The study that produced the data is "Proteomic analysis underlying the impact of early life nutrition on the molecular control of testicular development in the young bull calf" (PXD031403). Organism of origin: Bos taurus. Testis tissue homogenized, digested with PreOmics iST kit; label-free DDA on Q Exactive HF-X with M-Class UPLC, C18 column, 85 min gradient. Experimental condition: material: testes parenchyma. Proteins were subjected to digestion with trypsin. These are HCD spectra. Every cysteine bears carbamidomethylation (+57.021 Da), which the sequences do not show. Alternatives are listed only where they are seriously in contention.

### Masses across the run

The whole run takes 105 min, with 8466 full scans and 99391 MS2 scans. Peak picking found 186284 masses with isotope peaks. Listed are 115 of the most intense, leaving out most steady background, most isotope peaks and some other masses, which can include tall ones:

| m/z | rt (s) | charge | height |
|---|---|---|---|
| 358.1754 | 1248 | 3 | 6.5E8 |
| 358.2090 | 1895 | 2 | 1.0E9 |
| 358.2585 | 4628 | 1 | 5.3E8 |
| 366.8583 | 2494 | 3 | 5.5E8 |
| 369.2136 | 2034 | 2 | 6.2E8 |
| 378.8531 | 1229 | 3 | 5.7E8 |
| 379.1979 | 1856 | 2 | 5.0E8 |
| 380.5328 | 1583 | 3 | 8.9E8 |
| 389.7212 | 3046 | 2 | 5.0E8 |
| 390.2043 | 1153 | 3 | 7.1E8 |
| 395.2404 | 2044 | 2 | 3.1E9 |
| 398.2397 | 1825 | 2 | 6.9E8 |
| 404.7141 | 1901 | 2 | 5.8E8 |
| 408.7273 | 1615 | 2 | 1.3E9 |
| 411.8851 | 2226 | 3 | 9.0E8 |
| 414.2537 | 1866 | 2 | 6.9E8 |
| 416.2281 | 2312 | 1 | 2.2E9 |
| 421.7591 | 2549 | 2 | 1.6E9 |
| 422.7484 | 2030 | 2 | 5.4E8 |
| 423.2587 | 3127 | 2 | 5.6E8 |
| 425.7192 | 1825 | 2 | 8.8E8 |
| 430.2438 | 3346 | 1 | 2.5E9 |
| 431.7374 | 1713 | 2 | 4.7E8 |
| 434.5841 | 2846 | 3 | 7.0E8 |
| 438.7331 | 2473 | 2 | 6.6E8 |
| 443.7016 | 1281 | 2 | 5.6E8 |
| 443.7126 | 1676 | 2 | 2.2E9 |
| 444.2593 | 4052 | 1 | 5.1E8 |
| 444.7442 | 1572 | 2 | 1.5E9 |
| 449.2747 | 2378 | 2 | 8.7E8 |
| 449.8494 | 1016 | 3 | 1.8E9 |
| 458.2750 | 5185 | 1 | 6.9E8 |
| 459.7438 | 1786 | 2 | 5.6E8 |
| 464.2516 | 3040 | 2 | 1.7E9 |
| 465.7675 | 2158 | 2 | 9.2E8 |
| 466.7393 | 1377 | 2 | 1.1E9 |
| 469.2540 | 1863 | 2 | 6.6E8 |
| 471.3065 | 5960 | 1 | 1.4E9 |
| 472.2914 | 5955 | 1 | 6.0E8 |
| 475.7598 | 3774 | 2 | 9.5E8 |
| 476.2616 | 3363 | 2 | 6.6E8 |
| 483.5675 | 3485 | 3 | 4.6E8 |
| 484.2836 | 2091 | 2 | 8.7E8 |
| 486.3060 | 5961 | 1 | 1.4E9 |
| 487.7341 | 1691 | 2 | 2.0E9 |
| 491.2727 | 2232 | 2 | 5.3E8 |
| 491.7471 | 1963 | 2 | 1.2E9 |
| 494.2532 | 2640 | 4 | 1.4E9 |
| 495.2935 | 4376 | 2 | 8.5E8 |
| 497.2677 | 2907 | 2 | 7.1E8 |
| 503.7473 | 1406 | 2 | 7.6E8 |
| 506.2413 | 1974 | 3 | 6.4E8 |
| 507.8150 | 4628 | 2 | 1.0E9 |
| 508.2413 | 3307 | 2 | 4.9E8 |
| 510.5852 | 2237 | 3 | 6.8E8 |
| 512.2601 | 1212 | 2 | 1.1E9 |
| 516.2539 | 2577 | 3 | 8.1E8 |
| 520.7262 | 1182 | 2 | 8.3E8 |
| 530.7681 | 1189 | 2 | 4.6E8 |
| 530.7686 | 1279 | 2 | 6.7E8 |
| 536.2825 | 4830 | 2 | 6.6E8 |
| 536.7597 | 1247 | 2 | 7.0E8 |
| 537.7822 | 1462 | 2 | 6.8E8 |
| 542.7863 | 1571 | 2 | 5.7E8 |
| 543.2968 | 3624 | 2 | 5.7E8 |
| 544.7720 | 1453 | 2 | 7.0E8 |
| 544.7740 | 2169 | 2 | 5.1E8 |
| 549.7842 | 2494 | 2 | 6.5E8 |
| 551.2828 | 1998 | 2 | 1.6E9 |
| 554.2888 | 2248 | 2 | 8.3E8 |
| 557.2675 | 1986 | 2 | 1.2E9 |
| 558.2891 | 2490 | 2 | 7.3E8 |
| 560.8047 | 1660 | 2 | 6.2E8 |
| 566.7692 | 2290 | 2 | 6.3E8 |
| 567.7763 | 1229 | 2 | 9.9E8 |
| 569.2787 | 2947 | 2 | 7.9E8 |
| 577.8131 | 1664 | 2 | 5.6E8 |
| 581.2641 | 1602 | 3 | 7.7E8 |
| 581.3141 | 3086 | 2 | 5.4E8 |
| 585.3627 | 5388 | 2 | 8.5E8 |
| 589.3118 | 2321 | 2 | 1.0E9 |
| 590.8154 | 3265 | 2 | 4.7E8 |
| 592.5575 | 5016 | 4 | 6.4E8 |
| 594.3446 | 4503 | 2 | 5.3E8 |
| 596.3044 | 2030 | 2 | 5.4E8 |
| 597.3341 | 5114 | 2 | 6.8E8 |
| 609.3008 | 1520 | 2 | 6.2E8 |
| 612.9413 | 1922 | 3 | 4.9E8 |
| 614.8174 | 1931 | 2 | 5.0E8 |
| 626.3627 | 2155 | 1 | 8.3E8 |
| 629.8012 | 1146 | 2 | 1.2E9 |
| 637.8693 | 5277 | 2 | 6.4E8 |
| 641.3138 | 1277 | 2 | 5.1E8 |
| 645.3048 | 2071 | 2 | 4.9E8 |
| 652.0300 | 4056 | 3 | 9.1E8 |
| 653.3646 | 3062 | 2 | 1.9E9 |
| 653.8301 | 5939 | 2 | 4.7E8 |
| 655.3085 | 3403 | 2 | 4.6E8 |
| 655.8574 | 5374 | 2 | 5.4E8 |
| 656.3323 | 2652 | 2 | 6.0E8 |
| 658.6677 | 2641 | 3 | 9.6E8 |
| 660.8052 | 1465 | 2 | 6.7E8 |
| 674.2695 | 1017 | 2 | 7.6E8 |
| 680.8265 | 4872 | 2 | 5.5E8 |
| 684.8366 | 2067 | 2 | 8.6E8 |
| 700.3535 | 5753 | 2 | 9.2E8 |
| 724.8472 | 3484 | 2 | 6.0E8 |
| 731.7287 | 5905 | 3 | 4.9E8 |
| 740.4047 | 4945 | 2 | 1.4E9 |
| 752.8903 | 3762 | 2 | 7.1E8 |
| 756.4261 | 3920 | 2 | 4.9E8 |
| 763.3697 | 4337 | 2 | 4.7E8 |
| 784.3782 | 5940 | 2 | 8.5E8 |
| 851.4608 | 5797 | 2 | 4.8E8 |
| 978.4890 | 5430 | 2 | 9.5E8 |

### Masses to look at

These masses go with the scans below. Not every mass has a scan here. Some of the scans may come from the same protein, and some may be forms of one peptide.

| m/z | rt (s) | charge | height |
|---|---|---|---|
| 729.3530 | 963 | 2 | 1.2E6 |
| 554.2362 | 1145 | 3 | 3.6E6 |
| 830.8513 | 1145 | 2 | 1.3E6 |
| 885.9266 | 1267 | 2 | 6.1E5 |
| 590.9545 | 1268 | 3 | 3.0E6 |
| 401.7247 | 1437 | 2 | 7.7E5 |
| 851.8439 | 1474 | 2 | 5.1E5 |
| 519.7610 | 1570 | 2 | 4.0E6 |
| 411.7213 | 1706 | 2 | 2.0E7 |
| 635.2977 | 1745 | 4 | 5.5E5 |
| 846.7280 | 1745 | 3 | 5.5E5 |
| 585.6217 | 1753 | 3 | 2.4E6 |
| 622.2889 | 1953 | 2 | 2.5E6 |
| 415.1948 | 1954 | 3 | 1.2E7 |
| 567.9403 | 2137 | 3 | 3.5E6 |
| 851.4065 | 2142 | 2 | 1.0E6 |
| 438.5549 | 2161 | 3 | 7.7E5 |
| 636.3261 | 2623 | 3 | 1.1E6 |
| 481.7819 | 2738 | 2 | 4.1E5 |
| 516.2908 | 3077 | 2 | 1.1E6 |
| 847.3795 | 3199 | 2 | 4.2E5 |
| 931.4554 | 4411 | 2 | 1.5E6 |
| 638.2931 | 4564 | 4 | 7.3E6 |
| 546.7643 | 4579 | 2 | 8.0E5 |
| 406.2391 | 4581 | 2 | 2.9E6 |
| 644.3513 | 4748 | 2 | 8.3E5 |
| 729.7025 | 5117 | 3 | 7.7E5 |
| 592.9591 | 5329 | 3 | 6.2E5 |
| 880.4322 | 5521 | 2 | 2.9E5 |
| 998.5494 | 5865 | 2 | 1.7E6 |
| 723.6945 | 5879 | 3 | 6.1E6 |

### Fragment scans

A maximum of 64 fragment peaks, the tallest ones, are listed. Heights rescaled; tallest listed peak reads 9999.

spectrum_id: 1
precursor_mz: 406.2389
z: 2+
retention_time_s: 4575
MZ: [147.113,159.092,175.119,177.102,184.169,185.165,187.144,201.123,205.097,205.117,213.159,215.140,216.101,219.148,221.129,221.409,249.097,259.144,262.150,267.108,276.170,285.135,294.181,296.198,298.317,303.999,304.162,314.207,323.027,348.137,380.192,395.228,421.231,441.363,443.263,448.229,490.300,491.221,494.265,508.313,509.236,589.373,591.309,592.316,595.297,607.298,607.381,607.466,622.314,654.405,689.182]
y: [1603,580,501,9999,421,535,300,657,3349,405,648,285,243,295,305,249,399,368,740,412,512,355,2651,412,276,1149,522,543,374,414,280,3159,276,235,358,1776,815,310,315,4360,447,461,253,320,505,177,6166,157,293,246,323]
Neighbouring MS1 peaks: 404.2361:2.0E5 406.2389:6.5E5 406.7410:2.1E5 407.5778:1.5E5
Possible sequences:
#1 GFVLTFK 0.99
From: Dolichyl-diphosphooligosaccharide--protein glycosyltransferase 48 kDa subunit (DDOST, A6QPY0)
Explained peaks:
| m/z | ion |
|---|---|
| 147.11 | y1 |
| 177.10 | a2 |
| 185.17 | internal VL-28 |
| 187.14 | internal LT-28 |
| 205.10 | b2 |
| 213.16 | internal VL |
| 215.14 | internal LT |
| 276.17 | a3 |
| 294.18 | y2 |
| 296.20 | internal VLT-18 |
| 304.16 | b3 |
| 314.21 | internal VLT |
| 395.23 | y3 |
| 490.30 | y4-18 |
| 508.31 | y4 |
| 589.37 | y5-18 |
| 607.38 | y5 |
Probably mixed in: EHLELFWSR, charge 3, m/z 406.21; its peaks: y1 175.12, y2 262.15, b2 267.11, b3 380.19, y3 448.23, b4 509.24, y4 595.30

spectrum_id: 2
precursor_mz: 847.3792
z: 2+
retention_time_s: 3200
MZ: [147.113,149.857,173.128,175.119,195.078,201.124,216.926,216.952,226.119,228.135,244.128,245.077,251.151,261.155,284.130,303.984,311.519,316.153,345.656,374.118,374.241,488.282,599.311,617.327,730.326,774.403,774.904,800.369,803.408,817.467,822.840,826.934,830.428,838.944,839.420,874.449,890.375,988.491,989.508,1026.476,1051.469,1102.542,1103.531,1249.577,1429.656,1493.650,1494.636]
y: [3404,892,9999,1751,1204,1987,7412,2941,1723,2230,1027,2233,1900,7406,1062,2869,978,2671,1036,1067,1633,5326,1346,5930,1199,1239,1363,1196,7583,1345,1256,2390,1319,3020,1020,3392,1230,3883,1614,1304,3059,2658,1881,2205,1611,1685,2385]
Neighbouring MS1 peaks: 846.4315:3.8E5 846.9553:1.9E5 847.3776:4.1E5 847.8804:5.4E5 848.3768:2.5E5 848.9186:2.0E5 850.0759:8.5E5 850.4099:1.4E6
Possible sequences:
#1 SIDEM[Oxidation]NNAWENLNK 0.99
From: Microtubule actin crosslinking factor 1 (MACF1, A0AAA9S484)
Explained peaks:
| m/z | ion |
|---|---|
| 147.11 | y1 |
| 173.13 | a2 |
| 201.12 | b2 |
| 228.14 | internal NL |
| 244.13 | y2-17 |
| 245.08 | internal DE |
| 261.16 | y2 |
| 316.15 | b3 |
| 374.24 | y3 |
| 488.28 | y4 |
| 599.31 | y5-18 |
| 617.33 | y5 |
| 803.41 | y6 |
| 874.45 | y7 |
| 988.49 | y8 |
| 1102.54 | y9 |
| 1249.58 | y10 |
| 1493.65 | y12 |

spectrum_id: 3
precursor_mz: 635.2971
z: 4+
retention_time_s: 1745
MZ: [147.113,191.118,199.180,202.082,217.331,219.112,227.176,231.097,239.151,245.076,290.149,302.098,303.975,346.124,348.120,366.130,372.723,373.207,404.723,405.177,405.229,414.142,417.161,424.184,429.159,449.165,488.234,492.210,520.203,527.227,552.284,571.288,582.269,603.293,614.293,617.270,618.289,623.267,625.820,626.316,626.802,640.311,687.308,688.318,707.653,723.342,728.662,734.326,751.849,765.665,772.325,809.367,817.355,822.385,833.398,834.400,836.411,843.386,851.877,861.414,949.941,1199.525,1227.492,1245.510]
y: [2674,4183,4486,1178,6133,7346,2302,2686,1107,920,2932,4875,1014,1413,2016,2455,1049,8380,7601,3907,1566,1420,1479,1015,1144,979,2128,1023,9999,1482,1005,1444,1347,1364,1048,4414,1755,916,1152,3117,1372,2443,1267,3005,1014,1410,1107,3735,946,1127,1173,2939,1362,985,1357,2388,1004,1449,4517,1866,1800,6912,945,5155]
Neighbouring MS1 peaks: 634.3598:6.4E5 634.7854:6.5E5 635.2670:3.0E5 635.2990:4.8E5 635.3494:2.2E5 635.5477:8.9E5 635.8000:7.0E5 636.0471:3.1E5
Possible sequences:
#1 ILEHM[Oxidation]PVSNQKPDTDEAEDPEK 0.99
From: Probable ATP-dependent RNA helicase DDX23 (DDX23, F6R6W2)
Explained peaks:
| m/z | ion |
|---|---|
| 147.11 | y1 |
| 199.18 | a2 |
| 227.18 | b2 |
| 346.12 | internal TDE |
| 373.21 | y3 |
| 414.14 | internal EHM[Oxidation] |
| 417.16 | internal TDEA |
| 429.16 | internal PDTD |
| 488.23 | y4 |
| 527.23 | internal LEHM[Oxidation] |
| 617.27 | y5 |
| 623.27 | y11^2 |
| 640.31 | b5 |
| 687.31 | y12^2 |
| 688.32 | y6 |
| 817.36 | y7 |
| 851.88 | y15^2 |
| 861.41 | b15^2 |
| 949.94 | y17^2 |
| 1227.49 | y11-18 |
| 1245.51 | y11 |

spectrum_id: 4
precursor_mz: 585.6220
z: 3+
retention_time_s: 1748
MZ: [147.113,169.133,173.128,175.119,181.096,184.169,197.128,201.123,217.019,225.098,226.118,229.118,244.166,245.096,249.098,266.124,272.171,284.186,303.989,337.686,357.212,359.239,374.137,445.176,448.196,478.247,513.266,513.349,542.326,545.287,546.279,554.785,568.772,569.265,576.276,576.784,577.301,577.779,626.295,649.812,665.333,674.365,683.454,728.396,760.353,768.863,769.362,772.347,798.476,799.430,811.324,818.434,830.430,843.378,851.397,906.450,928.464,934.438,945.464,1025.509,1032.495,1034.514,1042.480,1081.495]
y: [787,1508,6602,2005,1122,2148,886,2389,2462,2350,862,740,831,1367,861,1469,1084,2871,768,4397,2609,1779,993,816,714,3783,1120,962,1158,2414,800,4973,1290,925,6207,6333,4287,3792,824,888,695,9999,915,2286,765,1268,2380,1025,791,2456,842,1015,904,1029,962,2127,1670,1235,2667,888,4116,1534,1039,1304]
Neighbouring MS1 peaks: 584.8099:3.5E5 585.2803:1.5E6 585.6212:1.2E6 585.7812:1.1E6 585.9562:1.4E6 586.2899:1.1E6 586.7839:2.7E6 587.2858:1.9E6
Possible sequences:
#1 TVQQHAGETEPVATMR 0.90
From: Hydroxyacylglutathione hydrolase, mitochondrial (HAGH, Q3B7M2)
Explained peaks:
| m/z | ion |
|---|---|
| 173.13 | a2 |
| 175.12 | y1 |
| 201.12 | b2 |
| 266.12 | internal HAG |
| 337.69 | y6^2 |
| 478.25 | y4 |
| 649.81 | y12^2 |
| 665.33 | b6 |
| 674.37 | y6 |
| 768.86 | y14-18^2 |
| 769.36 | y14-17^2 |
| 851.40 | b8 |
| 934.44 | b9-18 |
| 1081.50 | b10 |
Probably mixed in: HSDENLDLAR, charge 2, m/z 585.28; its peaks: b2 225.10, y3 359.24, b7 811.32, y8 945.46, y9 1032.50

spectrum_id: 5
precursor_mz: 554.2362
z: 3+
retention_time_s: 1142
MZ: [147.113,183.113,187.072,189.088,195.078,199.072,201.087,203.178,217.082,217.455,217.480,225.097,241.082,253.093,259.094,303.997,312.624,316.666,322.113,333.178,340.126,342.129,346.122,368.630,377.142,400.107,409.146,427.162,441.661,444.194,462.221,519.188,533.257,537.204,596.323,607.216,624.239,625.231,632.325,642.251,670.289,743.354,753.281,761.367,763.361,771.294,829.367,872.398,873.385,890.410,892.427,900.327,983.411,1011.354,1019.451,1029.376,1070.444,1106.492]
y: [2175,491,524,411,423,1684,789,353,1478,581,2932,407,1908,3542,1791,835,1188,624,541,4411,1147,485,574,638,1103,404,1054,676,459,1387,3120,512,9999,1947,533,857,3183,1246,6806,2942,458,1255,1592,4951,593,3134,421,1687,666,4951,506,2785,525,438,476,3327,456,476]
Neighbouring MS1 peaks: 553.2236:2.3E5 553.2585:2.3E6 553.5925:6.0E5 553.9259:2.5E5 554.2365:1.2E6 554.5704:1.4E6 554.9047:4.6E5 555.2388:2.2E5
Possible sequences:
#1 DHSSQSEEEVAEGEK 0.98
From: BCL2/adenovirus E1B 19 kDa protein-interacting protein 3-like (BNIP3L, Q3T013)
Explained peaks:
| m/z | ion |
|---|---|
| 147.11 | y1 |
| 187.07 | internal EG |
| 189.09 | internal SE-28 |
| 199.07 | internal SE-18 |
| 201.09 | internal AE |
| 217.08 | internal SE |
| 225.10 | a2 |
| 241.08 | internal EE-18 |
| 253.09 | b2 |
| 259.09 | internal EE |
| 312.62 | b6-18^2 |
| 316.67 | y6^2 |
| 322.11 | b3-18 |
| 333.18 | y3 |
| 340.13 | b3 |
| 346.12 | internal SEE |
| 377.14 | b7-18^2 |
| 409.15 | b4-18 |
| 427.16 | b4 |
| 441.66 | b8-18^2 |
| 462.22 | y4 |
| 533.26 | y5 |
| 537.20 | b5-18 |
| 624.24 | b6-18 |
| 632.33 | y6 |
| 642.25 | b6 |
| 743.35 | y7-18 |
| 753.28 | b7-18 |
| 761.37 | y7 |
| 771.29 | b7 |
| 872.40 | y8-18 |
| 873.39 | y8-17 |
| 890.41 | y8 |
| 900.33 | b8 |
| 1019.45 | y9 |
| 1029.38 | b9 |
| 1106.49 | y10 |

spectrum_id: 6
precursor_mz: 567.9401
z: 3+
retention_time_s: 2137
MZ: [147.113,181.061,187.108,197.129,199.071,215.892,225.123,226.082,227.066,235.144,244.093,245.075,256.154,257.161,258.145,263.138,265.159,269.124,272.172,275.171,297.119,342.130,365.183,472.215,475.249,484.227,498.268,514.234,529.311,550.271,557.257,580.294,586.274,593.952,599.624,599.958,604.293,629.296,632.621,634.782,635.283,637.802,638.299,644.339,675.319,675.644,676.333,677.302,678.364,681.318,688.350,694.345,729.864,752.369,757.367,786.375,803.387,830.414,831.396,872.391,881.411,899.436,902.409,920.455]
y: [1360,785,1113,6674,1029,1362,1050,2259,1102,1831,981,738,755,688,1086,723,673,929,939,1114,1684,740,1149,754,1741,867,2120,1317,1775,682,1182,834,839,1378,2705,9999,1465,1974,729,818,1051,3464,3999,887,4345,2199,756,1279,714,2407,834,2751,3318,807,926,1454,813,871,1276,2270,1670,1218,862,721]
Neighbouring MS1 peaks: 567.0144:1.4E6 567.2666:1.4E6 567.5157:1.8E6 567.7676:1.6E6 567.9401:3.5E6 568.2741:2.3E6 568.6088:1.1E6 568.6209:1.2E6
Possible sequences:
#1 ENALDRAEQAEAEQK 0.99
From: Tropomyosin alpha-3 chain (TPM3, Q5KR47)
Explained peaks:
| m/z | ion |
|---|---|
| 147.11 | y1 |
| 226.08 | b2-18 |
| 227.07 | b2-17 |
| 244.09 | b2 |
| 257.16 | y2-18 |
| 258.15 | y2-17 |
| 275.17 | y2 |
| 297.12 | b3-18 |
| 472.22 | internal DRAE |
| 475.25 | y4 |
| 580.29 | y10^2 |
| 604.29 | y5 |
| 629.30 | y11-17^2 |
| 637.80 | y11^2 |
| 638.30 | y11^2 M+1 |
| 694.35 | y12^2 |
| 729.86 | y13^2 |
| 752.37 | b7-18 |
| 803.39 | y7 |
| 881.41 | b8-18 |

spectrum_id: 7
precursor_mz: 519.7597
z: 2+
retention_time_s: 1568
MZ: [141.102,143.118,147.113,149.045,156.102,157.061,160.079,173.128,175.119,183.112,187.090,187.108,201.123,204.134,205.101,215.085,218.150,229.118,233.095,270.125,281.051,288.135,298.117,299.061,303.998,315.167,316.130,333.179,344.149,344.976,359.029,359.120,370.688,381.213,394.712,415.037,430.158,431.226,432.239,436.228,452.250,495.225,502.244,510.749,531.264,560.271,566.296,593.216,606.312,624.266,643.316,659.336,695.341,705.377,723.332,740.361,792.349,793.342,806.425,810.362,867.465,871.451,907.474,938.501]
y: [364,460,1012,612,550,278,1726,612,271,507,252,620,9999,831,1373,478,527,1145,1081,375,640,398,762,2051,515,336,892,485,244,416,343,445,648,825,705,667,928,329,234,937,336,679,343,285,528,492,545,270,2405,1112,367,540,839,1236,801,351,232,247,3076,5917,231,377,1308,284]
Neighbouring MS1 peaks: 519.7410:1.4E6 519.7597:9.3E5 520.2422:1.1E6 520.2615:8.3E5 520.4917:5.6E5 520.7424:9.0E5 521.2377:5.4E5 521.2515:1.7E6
Possible sequences:
#1 MTTVSSVEGK 0.99
From: Dihydrofolate reductase (DHFR, P00376)
Explained peaks:
| m/z | ion |
|---|---|
| 147.11 | y1 |
| 187.11 | y2-17 |
| 204.13 | y2 |
| 205.10 | a2 |
| 215.09 | b2-18 |
| 233.10 | b2 |
| 315.17 | y3-18 |
| 316.13 | b3-18 |
| 333.18 | y3 |
| 394.71 | y8-18^2 |
| 510.75 | p-18^2 |
| 606.31 | y6 |
| 705.38 | y7 |
| 806.43 | y8 |
| 907.47 | y9 |
Probably mixed in: DIDENAYAK, charge 2, m/z 519.74; its peaks: y2 218.15, b2 229.12, y3 381.21, y4 452.25, y5 566.30, y7 810.36

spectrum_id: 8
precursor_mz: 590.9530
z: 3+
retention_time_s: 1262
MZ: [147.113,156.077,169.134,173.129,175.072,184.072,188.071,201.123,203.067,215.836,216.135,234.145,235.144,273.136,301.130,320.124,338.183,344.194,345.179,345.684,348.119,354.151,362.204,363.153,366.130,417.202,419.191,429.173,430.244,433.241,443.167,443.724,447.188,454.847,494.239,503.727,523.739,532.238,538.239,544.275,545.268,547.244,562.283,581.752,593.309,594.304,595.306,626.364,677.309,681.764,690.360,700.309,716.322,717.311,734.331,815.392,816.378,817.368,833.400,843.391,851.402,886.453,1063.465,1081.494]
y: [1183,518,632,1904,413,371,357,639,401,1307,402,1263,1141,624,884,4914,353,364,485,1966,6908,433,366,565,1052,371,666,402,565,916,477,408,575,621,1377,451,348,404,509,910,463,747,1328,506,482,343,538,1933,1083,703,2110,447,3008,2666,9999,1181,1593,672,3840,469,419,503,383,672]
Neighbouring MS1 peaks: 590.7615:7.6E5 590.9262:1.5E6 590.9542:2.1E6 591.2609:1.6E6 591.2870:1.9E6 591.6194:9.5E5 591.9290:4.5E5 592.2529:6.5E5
Against scan 4, the neutral mass is about 15.99 Da heavier. The peaks in common include scan 4's b2, b8 and b10. Shifted by that mass, divided by the ion's charge: scan 4's y4 to 494.24, y6 to 690.36, y6^2 to 345.68.
Possible sequences:
#1 TVQQHAGETEPVATM[Oxidation]R 0.90
From: Hydroxyacylglutathione hydrolase, mitochondrial (HAGH, Q3B7M2)
Explained peaks:
| m/z | ion |
|---|---|
| 173.13 | a2 |
| 201.12 | b2 |
| 345.68 | y6^2 |
| 417.20 | b8-18^2 |
| 430.24 | y4-64 |
| 494.24 | y4 |
| 593.31 | y5 |
| 594.30 | b5 |
| 626.36 | y6-64 |
| 690.36 | y6 |
| 851.40 | b8 |
| 1081.49 | b10 |

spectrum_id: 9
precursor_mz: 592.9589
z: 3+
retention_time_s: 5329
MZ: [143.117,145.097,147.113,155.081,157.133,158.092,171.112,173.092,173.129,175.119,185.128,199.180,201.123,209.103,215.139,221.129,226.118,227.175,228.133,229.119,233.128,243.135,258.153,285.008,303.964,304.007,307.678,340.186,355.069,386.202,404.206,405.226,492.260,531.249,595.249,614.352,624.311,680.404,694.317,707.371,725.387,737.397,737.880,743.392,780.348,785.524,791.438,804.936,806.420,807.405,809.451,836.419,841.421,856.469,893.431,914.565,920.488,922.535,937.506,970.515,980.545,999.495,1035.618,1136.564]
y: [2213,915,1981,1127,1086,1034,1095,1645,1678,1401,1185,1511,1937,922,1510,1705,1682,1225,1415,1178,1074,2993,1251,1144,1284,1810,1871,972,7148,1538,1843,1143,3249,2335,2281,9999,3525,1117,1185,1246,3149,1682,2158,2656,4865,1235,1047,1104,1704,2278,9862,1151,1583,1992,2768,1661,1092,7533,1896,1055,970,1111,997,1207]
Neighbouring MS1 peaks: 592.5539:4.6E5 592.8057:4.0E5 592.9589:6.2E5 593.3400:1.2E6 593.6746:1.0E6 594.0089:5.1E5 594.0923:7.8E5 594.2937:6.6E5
Possible sequences:
#1 ALIQYFSPYVSADM[Oxidation]R 0.90
From: COP9 signalosome complex subunit 1 (GPS1, A0AAA9S1F3)
Explained peaks:
| m/z | ion |
|---|---|
| 157.13 | a2 |
| 158.09 | y1-17 |
| 175.12 | y1 |
| 185.13 | b2 |
| 531.25 | y5-64 |
| 595.25 | y5 |
| 694.32 | y6 |
| 920.49 | b8 |
Probably mixed in: AVEHLDDLPGALSELSDLHAHK, charge 4, m/z 592.55; its peaks: y1 147.11, b2 171.11, b7 780.35, y7 807.41, b8 893.43, y10 1136.56

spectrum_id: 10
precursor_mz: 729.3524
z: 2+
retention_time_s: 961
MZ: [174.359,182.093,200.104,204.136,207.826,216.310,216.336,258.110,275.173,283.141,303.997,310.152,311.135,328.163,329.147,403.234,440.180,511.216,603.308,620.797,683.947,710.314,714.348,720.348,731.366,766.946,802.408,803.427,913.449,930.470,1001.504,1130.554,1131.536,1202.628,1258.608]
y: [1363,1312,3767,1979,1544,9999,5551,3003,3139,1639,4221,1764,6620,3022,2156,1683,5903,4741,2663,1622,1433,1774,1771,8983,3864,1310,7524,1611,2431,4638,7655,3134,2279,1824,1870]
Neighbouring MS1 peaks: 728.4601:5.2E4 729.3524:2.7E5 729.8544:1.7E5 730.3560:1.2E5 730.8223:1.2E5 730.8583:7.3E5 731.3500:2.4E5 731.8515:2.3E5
Possible sequences:
#1 QAQEAQAQEAQAGK 0.99
From: Leiomodin-1 (LMOD1, A4IFK3)
Explained peaks:
| m/z | ion |
|---|---|
| 182.09 | b2-18 |
| 200.10 | b2 |
| 204.14 | y2 |
| 258.11 | internal QE |
| 275.17 | y3 |
| 310.15 | b3-18 |
| 311.14 | b3-17 |
| 328.16 | b3 |
| 329.15 | internal AQE |
| 403.23 | y4 |
| 440.18 | b4-17 |
| 511.22 | b5-17 |
| 603.31 | y6 |
| 620.80 | y12-18^2 |
| 710.31 | b7-17 |
| 714.35 | y7-17 |
| 720.35 | p-18^2 |
| 731.37 | y7 |
| 802.41 | y8 |
| 913.45 | y9-17 |
| 930.47 | y9 |
| 1001.50 | y10 |
| 1130.55 | y11 |
| 1258.61 | y12 |

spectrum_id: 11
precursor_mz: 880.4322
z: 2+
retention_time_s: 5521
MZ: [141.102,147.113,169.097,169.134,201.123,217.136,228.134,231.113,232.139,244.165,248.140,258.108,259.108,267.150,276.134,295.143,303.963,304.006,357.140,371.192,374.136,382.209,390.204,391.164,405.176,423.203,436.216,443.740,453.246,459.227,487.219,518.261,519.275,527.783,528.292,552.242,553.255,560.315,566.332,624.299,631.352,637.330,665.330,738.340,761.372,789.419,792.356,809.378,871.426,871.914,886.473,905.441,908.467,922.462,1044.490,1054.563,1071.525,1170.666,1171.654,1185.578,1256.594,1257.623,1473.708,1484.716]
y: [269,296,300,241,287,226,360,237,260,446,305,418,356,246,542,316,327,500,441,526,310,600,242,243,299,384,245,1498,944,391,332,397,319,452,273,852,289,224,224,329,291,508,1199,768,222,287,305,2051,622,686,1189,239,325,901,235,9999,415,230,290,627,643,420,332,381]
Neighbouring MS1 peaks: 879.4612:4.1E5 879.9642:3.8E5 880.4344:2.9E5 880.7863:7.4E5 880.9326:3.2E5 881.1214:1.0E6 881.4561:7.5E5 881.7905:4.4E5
Possible sequences:
#1 QFDIANYELFSSTPK 0.99
From: SUN domain containing ossification factor (SUCO, A0A3Q1MP74)
Explained peaks:
| m/z | ion |
|---|---|
| 147.11 | y1 |
| 244.17 | y2 |
| 248.14 | a2 |
| 259.11 | b2-17 |
| 276.13 | b2 |
| 374.14 | b3-17 |
| 391.16 | b3 |
| 487.22 | b4-17 |
| 519.28 | y5 |
| 871.43 | p-18^2 |
| 871.91 | p-17^2 |
| 908.47 | y8 |
| 1071.53 | y9 |
| 1185.58 | y10 |
| 1256.59 | y11 |
| 1484.72 | y13 |
Probably mixed in: FFQELPGSDPGLNAIPAPSAAASAVGR, charge 3, m/z 880.79; its peaks: y2 232.14, b2 295.14, b3 423.20, b4 552.24, y6 560.32, y7 631.35, b5 665.33, y9 789.42, y10 886.47, y12 1054.56

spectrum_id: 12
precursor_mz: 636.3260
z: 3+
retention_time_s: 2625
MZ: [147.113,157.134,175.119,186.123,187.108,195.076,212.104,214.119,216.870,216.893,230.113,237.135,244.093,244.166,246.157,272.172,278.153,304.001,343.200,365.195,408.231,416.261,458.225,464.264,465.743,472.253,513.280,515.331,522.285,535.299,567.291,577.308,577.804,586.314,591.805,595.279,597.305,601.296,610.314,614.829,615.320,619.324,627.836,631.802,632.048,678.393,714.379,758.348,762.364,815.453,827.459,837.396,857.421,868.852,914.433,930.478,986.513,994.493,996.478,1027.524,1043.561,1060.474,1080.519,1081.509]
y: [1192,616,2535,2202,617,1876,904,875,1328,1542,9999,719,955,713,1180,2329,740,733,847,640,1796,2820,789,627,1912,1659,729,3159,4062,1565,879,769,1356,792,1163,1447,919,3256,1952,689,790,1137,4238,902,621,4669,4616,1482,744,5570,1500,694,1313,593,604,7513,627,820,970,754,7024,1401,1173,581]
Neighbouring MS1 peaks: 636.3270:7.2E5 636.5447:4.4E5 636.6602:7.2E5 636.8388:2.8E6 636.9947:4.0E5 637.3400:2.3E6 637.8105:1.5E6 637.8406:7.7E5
Possible sequences:
#1 VHQVASSQDQLLEAEPR 0.99
From: eEF1A lysine and N-terminal methyltransferase (METTL13, A5PK19)
Explained peaks:
| m/z | ion |
|---|---|
| 175.12 | y1 |
| 237.14 | b2 |
| 272.17 | y2 |
| 365.20 | b3 |
| 464.26 | b4 |
| 472.25 | y4 |
| 535.30 | b5 |
| 597.31 | b11^2 |
| 601.30 | y5 |
| 714.38 | y6 |
| 827.46 | y7 |
| 1080.52 | b10 |

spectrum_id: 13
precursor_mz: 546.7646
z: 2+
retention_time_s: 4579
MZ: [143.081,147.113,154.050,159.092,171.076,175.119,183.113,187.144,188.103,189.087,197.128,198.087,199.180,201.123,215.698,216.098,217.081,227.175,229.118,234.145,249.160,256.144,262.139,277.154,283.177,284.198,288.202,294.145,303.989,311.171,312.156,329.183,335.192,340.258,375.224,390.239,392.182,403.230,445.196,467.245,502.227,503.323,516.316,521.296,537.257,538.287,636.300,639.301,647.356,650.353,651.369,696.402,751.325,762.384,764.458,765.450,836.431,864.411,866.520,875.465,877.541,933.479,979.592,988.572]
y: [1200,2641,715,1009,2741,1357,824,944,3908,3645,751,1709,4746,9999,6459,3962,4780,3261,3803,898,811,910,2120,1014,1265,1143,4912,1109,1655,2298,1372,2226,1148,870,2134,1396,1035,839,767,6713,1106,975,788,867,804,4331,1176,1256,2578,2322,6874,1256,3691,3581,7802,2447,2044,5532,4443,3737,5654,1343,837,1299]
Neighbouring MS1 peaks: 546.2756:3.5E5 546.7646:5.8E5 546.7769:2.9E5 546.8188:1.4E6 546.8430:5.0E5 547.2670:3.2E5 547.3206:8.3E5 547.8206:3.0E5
Possible sequences:
#1 DLLDDWTSK 0.99
From: Microtubule actin crosslinking factor 1 (MACF1, A0AAA9S484)
Explained peaks:
| m/z | ion |
|---|---|
| 147.11 | y1 |
| 159.09 | immonium W |
| 201.12 | a2 |
| 229.12 | b2 |
| 234.15 | y2 |
| 335.19 | y3 |
| 636.30 | y5 |
| 751.33 | y6 |
| 864.41 | y7 |
Probably mixed in: SELDMLDIR, charge 2, m/z 546.27; its peaks: y1 175.12, b2 217.08, y2 288.20, y3 403.23, b4 445.20, y4 516.32, y5 647.36, y6 762.38, y7 875.47

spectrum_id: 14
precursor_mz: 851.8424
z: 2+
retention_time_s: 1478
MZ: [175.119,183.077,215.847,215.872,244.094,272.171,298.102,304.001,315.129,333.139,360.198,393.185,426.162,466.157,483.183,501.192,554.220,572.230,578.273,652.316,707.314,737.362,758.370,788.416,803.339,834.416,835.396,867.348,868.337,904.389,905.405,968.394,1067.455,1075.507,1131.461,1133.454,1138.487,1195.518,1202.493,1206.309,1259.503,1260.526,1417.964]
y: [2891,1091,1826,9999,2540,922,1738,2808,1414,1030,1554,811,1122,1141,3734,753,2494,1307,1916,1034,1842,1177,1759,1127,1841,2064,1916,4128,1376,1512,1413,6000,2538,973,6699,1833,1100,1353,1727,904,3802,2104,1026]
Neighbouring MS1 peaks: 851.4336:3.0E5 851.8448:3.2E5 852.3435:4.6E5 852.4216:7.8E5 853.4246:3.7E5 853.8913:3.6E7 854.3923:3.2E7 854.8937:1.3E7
Possible sequences:
#1 EADQGAYTCEAM[Oxidation]NAR 0.99
From: Basement membrane-specific heparan sulfate proteoglycan core protein (HSPG2, A0AAA9TDR0)
Explained peaks:
| m/z | ion |
|---|---|
| 175.12 | y1 |
| 183.08 | b2-18 |
| 244.09 | internal DQ |
| 298.10 | b3-18 |
| 315.13 | internal ADQ |
| 360.20 | y3 |
| 426.16 | b4-18 |
| 483.18 | b5-18 |
| 501.19 | b5 |
| 554.22 | b6-18 |
| 572.23 | b6 |
| 578.27 | y5 |
| 707.31 | y6 |
| 867.35 | y7 |
| 904.39 | y8-64 |
| 968.39 | y8 |
| 1067.46 | y9-64 |
| 1131.46 | y9 |
| 1138.49 | y10-64 |
| 1195.52 | y11-64 |
| 1202.49 | y10 |
| 1259.50 | y11 |

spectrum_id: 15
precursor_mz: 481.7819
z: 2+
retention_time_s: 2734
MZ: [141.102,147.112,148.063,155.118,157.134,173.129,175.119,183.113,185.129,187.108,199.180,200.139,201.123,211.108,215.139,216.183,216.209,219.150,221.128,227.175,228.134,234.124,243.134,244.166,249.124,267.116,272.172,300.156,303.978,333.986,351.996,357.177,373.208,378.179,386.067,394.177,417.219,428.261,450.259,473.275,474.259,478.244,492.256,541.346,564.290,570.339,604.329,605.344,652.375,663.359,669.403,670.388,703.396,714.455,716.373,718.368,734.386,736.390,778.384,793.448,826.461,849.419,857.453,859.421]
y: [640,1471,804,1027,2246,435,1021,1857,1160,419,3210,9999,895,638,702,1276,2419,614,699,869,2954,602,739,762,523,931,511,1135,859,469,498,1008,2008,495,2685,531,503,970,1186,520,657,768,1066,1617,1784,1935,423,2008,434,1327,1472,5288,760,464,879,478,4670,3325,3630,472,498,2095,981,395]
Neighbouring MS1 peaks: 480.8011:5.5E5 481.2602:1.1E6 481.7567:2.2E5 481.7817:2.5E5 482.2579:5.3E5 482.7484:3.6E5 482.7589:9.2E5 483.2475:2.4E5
Possible sequences:
#1 LLYVTPEK 0.45
#2 LIYVTPEK 0.45
The I/L forms fit the peaks equally well.
From: a variant or close relative of Microtubule actin crosslinking factor 1 (MACF1, A0AAA9S484)
Explained peaks under the best match:
| m/z | ion |
|---|---|
| 147.11 | y1 |
| 199.18 | a2 |
| 227.18 | b2 |
| 373.21 | y3 |
| 473.28 | p-17^2 |
| 474.26 | y4 |
| 669.40 | b6-18 |
| 718.37 | y6-18 |
| 736.39 | y6 |

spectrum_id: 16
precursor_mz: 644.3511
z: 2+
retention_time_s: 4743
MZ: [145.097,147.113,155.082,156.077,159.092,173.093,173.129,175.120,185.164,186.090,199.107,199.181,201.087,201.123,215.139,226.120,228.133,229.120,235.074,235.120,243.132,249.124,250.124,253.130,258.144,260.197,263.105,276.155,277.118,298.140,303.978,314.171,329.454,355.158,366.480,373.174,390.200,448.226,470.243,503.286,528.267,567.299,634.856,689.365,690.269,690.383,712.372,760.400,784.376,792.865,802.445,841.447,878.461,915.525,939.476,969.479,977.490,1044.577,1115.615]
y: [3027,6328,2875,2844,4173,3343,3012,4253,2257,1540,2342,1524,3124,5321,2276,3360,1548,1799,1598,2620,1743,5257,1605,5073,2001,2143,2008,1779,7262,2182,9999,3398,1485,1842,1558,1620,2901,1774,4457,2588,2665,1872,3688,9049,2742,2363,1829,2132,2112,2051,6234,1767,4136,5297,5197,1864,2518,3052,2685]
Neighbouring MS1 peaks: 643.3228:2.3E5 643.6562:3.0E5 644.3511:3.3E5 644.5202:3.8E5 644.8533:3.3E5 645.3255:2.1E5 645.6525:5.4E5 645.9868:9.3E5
Possible sequences:
#1 ATAELIWLNEK 0.99
From: Microtubule actin crosslinking factor 1 (MACF1, A0AAA9S484)
Explained peaks:
| m/z | ion |
|---|---|
| 145.10 | a2 |
| 147.11 | y1 |
| 155.08 | b2-18 |
| 159.09 | immonium W |
| 173.09 | b2 |
| 226.12 | b3-18 |
| 258.14 | y2-18 |
| 276.16 | y2 |
| 314.17 | internal AEL |
| 355.16 | b4-18 |
| 373.17 | b4 |
| 390.20 | y3 |
| 503.29 | y4 |
| 689.37 | y5 |
| 802.45 | y6 |
| 915.53 | y7 |
| 1044.58 | y8 |
| 1115.62 | y9 |

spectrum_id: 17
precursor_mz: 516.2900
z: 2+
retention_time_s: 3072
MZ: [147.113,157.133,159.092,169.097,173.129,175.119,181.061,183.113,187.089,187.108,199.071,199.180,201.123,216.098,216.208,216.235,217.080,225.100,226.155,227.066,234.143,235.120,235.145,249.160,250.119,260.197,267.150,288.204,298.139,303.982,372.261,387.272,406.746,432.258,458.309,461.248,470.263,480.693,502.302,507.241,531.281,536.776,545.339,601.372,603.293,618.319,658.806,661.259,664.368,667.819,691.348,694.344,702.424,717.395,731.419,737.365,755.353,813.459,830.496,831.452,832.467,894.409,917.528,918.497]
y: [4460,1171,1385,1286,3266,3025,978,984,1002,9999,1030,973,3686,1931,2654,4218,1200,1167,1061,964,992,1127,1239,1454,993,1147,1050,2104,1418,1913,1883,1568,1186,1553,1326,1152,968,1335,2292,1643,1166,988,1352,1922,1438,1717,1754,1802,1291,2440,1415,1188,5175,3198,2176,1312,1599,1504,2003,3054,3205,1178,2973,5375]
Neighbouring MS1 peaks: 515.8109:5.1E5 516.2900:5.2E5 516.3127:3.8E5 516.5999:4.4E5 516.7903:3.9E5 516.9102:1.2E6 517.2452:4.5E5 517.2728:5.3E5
Possible sequences:
#1 LSETVDLVR 0.99
From: Chromosome 23 C6orf89 homolog (C23H6orf89, A0ABI0P6X2)
Explained peaks:
| m/z | ion |
|---|---|
| 173.13 | a2 |
| 175.12 | y1 |
| 183.11 | b2-18 |
| 201.12 | b2 |
| 387.27 | y3 |
| 502.30 | y4 |
| 601.37 | y5 |
| 702.42 | y6 |
| 813.46 | y7-18 |
| 831.45 | y7 |
| 918.50 | y8 |

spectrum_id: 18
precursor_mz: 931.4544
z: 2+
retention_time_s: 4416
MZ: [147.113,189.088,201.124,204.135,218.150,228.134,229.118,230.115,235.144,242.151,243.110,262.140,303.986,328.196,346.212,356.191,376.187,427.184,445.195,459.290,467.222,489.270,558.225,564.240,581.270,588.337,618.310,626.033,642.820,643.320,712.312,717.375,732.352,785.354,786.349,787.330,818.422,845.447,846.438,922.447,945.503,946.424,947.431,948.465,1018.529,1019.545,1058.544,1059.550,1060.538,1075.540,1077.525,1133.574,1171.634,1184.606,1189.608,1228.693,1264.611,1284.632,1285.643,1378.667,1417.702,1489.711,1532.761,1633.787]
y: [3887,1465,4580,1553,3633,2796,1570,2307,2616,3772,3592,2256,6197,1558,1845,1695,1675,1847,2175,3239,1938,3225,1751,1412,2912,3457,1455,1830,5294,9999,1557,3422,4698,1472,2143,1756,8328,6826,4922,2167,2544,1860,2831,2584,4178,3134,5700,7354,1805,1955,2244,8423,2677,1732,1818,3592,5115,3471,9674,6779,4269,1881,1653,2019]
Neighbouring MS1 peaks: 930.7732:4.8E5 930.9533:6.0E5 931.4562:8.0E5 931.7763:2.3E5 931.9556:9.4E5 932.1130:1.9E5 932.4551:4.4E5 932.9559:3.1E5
Possible sequences:
#1 AGINQNMDSITEELQAK 0.99
From: Microtubule actin crosslinking factor 1 (MACF1, A0AAA9S484)
Explained peaks:
| m/z | ion |
|---|---|
| 147.11 | y1 |
| 201.12 | y2-17 |
| 218.15 | y2 |
| 242.15 | b3 |
| 328.20 | y3-18 |
| 346.21 | y3 |
| 356.19 | b4 |
| 459.29 | y4 |
| 467.22 | b5-17 |
| 581.27 | b6-17 |
| 588.34 | y5 |
| 712.31 | b7-17 |
| 717.38 | y6 |
| 818.42 | y7 |
| 922.45 | p-18^2 |
| 1018.53 | y9 |
| 1133.57 | y10 |
| 1264.61 | y11 |
| 1378.67 | y12 |
| 1489.71 | y13-17 |

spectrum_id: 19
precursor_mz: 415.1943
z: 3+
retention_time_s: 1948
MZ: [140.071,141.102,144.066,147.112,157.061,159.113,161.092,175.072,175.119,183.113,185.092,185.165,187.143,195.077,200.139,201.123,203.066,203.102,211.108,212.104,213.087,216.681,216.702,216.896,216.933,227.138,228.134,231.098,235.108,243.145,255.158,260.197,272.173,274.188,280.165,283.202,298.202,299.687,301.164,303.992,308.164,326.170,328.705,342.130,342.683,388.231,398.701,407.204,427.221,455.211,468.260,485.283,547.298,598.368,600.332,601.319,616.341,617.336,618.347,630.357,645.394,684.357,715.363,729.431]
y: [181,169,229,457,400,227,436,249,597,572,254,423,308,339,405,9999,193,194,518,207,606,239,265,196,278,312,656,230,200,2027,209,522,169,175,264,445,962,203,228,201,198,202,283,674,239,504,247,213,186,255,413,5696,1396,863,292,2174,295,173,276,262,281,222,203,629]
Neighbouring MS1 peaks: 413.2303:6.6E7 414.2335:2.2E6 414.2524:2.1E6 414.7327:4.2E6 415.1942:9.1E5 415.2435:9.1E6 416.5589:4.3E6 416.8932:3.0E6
Possible sequences:
#1 SDEDIHPQFR 0.90
From: Protein N-terminal glutamine amidohydrolase (NTAQ1, Q3T0D3)
Explained peaks:
| m/z | ion |
|---|---|
| 175.07 | a2 |
| 175.12 | y1 |
| 203.07 | b2 |
| 342.68 | y5^2 |
| 547.30 | y4 |
| 684.36 | y5 |

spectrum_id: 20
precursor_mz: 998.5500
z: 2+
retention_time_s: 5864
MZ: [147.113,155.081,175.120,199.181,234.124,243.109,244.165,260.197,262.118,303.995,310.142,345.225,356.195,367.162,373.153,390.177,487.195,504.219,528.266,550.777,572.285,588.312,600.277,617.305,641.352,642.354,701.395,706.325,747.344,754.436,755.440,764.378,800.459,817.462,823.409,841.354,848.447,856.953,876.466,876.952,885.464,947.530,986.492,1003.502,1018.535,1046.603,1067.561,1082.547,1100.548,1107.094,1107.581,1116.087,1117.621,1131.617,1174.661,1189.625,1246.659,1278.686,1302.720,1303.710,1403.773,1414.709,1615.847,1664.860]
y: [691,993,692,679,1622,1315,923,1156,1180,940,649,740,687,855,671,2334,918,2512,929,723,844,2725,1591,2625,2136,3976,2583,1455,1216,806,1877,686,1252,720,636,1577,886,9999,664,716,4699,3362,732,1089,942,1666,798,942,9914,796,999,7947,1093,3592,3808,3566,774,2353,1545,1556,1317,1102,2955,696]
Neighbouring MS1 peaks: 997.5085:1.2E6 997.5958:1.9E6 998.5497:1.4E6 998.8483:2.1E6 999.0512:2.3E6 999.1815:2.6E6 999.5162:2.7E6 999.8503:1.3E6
Possible sequences:
#1 LLGPPDTQGAVFVLGGEGLR 0.99
From: Chronophin (PDXP, Q3ZBF9)
Explained peaks:
| m/z | ion |
|---|---|
| 175.12 | y1 |
| 199.18 | a2 |
| 310.14 | internal PPD |
| 345.23 | y3 |
| 356.20 | internal QGAV |
| 367.16 | internal GPPD |
| 588.31 | y6 |
| 701.40 | y7 |
| 800.46 | y8 |
| 848.45 | y17-17^2 |
| 856.95 | y17^2 |
| 876.47 | y18-18^2 |
| 876.95 | y18-17^2 |
| 885.46 | y18^2 |
| 947.53 | y9 |
| 1046.60 | y10 |
| 1174.66 | y12 |
| 1278.69 | b13-17 |
| 1302.72 | y13 |
| 1403.77 | y14 |
| 1615.85 | y16 |
Probably mixed in: NFQNIFPPSATLHLSNIPPSISEDDLK, charge 3, m/z 998.85; its peaks: y1 147.11, y2 260.20, b2 262.12, b3 390.18, b4 504.22, b5 617.31, y6 706.33, b6 764.38, y9 1003.50, y10 1100.55, y13 1414.71, y15 1664.86

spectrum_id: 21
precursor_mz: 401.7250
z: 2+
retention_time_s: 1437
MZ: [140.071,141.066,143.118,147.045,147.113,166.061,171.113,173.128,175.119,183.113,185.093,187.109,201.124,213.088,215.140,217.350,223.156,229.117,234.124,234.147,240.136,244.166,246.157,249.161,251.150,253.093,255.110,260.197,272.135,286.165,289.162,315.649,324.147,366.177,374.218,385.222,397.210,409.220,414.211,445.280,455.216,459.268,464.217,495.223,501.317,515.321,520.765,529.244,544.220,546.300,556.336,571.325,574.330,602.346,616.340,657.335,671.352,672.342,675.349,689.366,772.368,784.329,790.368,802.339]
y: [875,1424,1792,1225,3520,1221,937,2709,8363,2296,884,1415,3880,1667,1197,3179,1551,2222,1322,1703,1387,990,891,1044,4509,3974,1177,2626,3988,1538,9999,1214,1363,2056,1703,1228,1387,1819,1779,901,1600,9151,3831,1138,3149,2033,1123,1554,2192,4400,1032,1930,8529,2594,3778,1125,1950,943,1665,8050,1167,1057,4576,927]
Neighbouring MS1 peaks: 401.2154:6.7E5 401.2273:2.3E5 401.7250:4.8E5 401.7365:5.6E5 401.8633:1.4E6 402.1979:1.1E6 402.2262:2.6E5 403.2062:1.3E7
Possible sequences:
#1 LDSLQAR 0.95
From: Microtubule actin crosslinking factor 1 (MACF1, A0AAA9S484)
Explained peaks:
| m/z | ion |
|---|---|
| 175.12 | y1 |
| 201.12 | a2 |
| 229.12 | b2 |
| 246.16 | y2 |
| 374.22 | y3 |
| 574.33 | y5 |
| 671.35 | y6-18 |
| 672.34 | y6-17 |
| 689.37 | y6 |

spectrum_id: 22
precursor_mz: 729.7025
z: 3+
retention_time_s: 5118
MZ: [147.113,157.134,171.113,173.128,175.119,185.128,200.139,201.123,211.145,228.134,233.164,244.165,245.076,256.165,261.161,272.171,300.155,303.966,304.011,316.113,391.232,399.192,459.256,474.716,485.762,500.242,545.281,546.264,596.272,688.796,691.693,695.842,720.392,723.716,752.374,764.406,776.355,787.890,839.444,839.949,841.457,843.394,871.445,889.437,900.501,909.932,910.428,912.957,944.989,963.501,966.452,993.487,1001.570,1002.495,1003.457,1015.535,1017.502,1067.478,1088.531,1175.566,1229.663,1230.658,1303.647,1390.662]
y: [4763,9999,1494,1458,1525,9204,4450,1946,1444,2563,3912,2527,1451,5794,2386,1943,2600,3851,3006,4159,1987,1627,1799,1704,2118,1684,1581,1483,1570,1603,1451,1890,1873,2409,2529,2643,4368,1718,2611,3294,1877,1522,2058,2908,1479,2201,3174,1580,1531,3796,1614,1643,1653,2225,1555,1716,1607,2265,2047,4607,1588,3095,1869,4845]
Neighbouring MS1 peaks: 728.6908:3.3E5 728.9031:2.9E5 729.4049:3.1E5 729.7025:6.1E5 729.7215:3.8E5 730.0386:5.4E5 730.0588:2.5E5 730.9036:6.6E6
Possible sequences:
#1 ALALDEAISQSAQITEFHDK 0.99
From: Microtubule actin crosslinking factor 1 (MACF1, A0AAA9S484)
Explained peaks:
| m/z | ion |
|---|---|
| 147.11 | y1 |
| 157.13 | a2 |
| 173.13 | internal IS-28 |
| 185.13 | b2 |
| 201.12 | internal IS |
| 245.08 | internal DE |
| 256.17 | b3 |
| 300.16 | internal ALD |
| 316.11 | internal DEA |
| 399.19 | y3 |
| 500.24 | y8-18^2 |
| 546.26 | y4 |
| 695.84 | y12^2 |
| 752.37 | y13^2 |
| 776.36 | y6 |
| 787.89 | y14^2 |
| 843.39 | y15-18^2 |
| 871.45 | y7-18 |
| 889.44 | y7 |
| 909.93 | y16^2 |
| 910.43 | y16^2 M+1 |
| 963.50 | b18^2 |
| 966.45 | y17^2 |
| 993.49 | y18-17^2 |
| 1017.50 | y8 |
| 1088.53 | y9 |
| 1175.57 | y10 |
| 1303.65 | y11 |
| 1390.66 | y12 |

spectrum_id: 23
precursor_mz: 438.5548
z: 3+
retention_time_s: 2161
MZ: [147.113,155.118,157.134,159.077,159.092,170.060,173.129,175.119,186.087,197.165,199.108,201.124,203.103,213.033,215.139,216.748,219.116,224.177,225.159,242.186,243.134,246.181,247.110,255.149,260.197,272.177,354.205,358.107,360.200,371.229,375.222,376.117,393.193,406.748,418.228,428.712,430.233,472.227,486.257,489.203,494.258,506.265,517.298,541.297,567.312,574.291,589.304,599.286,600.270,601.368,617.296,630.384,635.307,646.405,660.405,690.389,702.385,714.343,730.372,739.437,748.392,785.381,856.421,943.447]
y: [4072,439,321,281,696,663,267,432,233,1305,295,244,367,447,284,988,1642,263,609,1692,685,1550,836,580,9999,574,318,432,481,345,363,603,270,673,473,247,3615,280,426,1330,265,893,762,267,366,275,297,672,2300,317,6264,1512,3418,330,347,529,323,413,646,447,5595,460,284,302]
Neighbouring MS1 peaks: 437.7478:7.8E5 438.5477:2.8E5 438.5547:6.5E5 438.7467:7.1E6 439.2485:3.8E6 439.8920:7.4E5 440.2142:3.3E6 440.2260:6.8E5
Possible sequences:
#1 WLASAADDHTVK 0.90
From: Katanin p80 WD40 repeat-containing subunit B1 (KATNB1, A0A3Q1LYK8)
Explained peaks:
| m/z | ion |
|---|---|
| 147.11 | y1 |
| 159.09 | immonium W |
| 246.18 | y2 |
| 272.18 | a2 |
| 393.19 | y7^2 |
| 428.71 | y8^2 |
| 472.23 | y9^2 |
| 714.34 | y6 |
| 785.38 | y7 |
| 856.42 | y8 |
| 943.45 | y9 |

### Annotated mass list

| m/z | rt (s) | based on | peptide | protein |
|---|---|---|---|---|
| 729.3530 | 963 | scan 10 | QAQEAQAQEAQAGK | LMOD1 |
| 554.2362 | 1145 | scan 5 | DHSSQSEEEVAEGEK | BNIP3L |
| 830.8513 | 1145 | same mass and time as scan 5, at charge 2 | DHSSQSEEEVAEGEK | BNIP3L |
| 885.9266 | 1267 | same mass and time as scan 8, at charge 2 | TVQQHAGETEPVATM[Oxidation]R | HAGH |
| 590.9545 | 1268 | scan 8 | TVQQHAGETEPVATM[Oxidation]R | HAGH |
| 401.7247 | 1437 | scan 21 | LDSLQAR | MACF1 |
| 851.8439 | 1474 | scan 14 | EADQGAYTCEAM[Oxidation]NAR | HSPG2 |
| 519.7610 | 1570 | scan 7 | MTTVSSVEGK | DHFR |
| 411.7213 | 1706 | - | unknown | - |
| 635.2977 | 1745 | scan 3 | ILEHM[Oxidation]PVSNQKPDTDEAEDPEK | DDX23 |
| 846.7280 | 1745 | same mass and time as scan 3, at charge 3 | ILEHM[Oxidation]PVSNQKPDTDEAEDPEK | DDX23 |
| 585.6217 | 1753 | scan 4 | TVQQHAGETEPVATMR | HAGH |
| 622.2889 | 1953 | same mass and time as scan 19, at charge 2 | SDEDIHPQFR | NTAQ1 |
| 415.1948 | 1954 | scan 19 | SDEDIHPQFR | NTAQ1 |
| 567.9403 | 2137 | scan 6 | ENALDRAEQAEAEQK | TPM3 |
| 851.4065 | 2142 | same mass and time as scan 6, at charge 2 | ENALDRAEQAEAEQK | TPM3 |
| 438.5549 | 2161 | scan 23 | WLASAADDHTVK | KATNB1 |
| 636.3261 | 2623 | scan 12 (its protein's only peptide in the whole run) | VHQVASSQDQLLEAEPR | METTL13 (rests on one peptide) |
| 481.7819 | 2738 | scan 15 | LLYVTPEK (I or L uncertain) | a variant or close relative of MACF1 |
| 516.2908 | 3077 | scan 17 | LSETVDLVR | C23H6orf89 |
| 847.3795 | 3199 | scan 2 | SIDEM[Oxidation]NNAWENLNK | MACF1 |
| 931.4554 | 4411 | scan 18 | AGINQNMDSITEELQAK | MACF1 |
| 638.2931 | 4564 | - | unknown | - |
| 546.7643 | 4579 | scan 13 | DLLDDWTSK | MACF1 |
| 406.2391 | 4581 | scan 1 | GFVLTFK | DDOST |
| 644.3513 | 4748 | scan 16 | ATAELIWLNEK | MACF1 |
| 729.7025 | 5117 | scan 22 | ALALDEAISQSAQITEFHDK | MACF1 |
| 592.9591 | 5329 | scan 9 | ALIQYFSPYVSADM[Oxidation]R | GPS1 |
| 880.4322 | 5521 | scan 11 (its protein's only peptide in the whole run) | QFDIANYELFSSTPK | SUCO (rests on one peptide) |
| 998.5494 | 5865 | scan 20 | LLGPPDTQGAVFVLGGEGLR | PDXP |
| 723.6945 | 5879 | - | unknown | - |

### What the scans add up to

- Scans 2, 13, 15, 16, 18, 21 and 22: 7 peptides of Microtubule actin crosslinking factor 1 (MACF1, A0AAA9S484) or of its close relatives.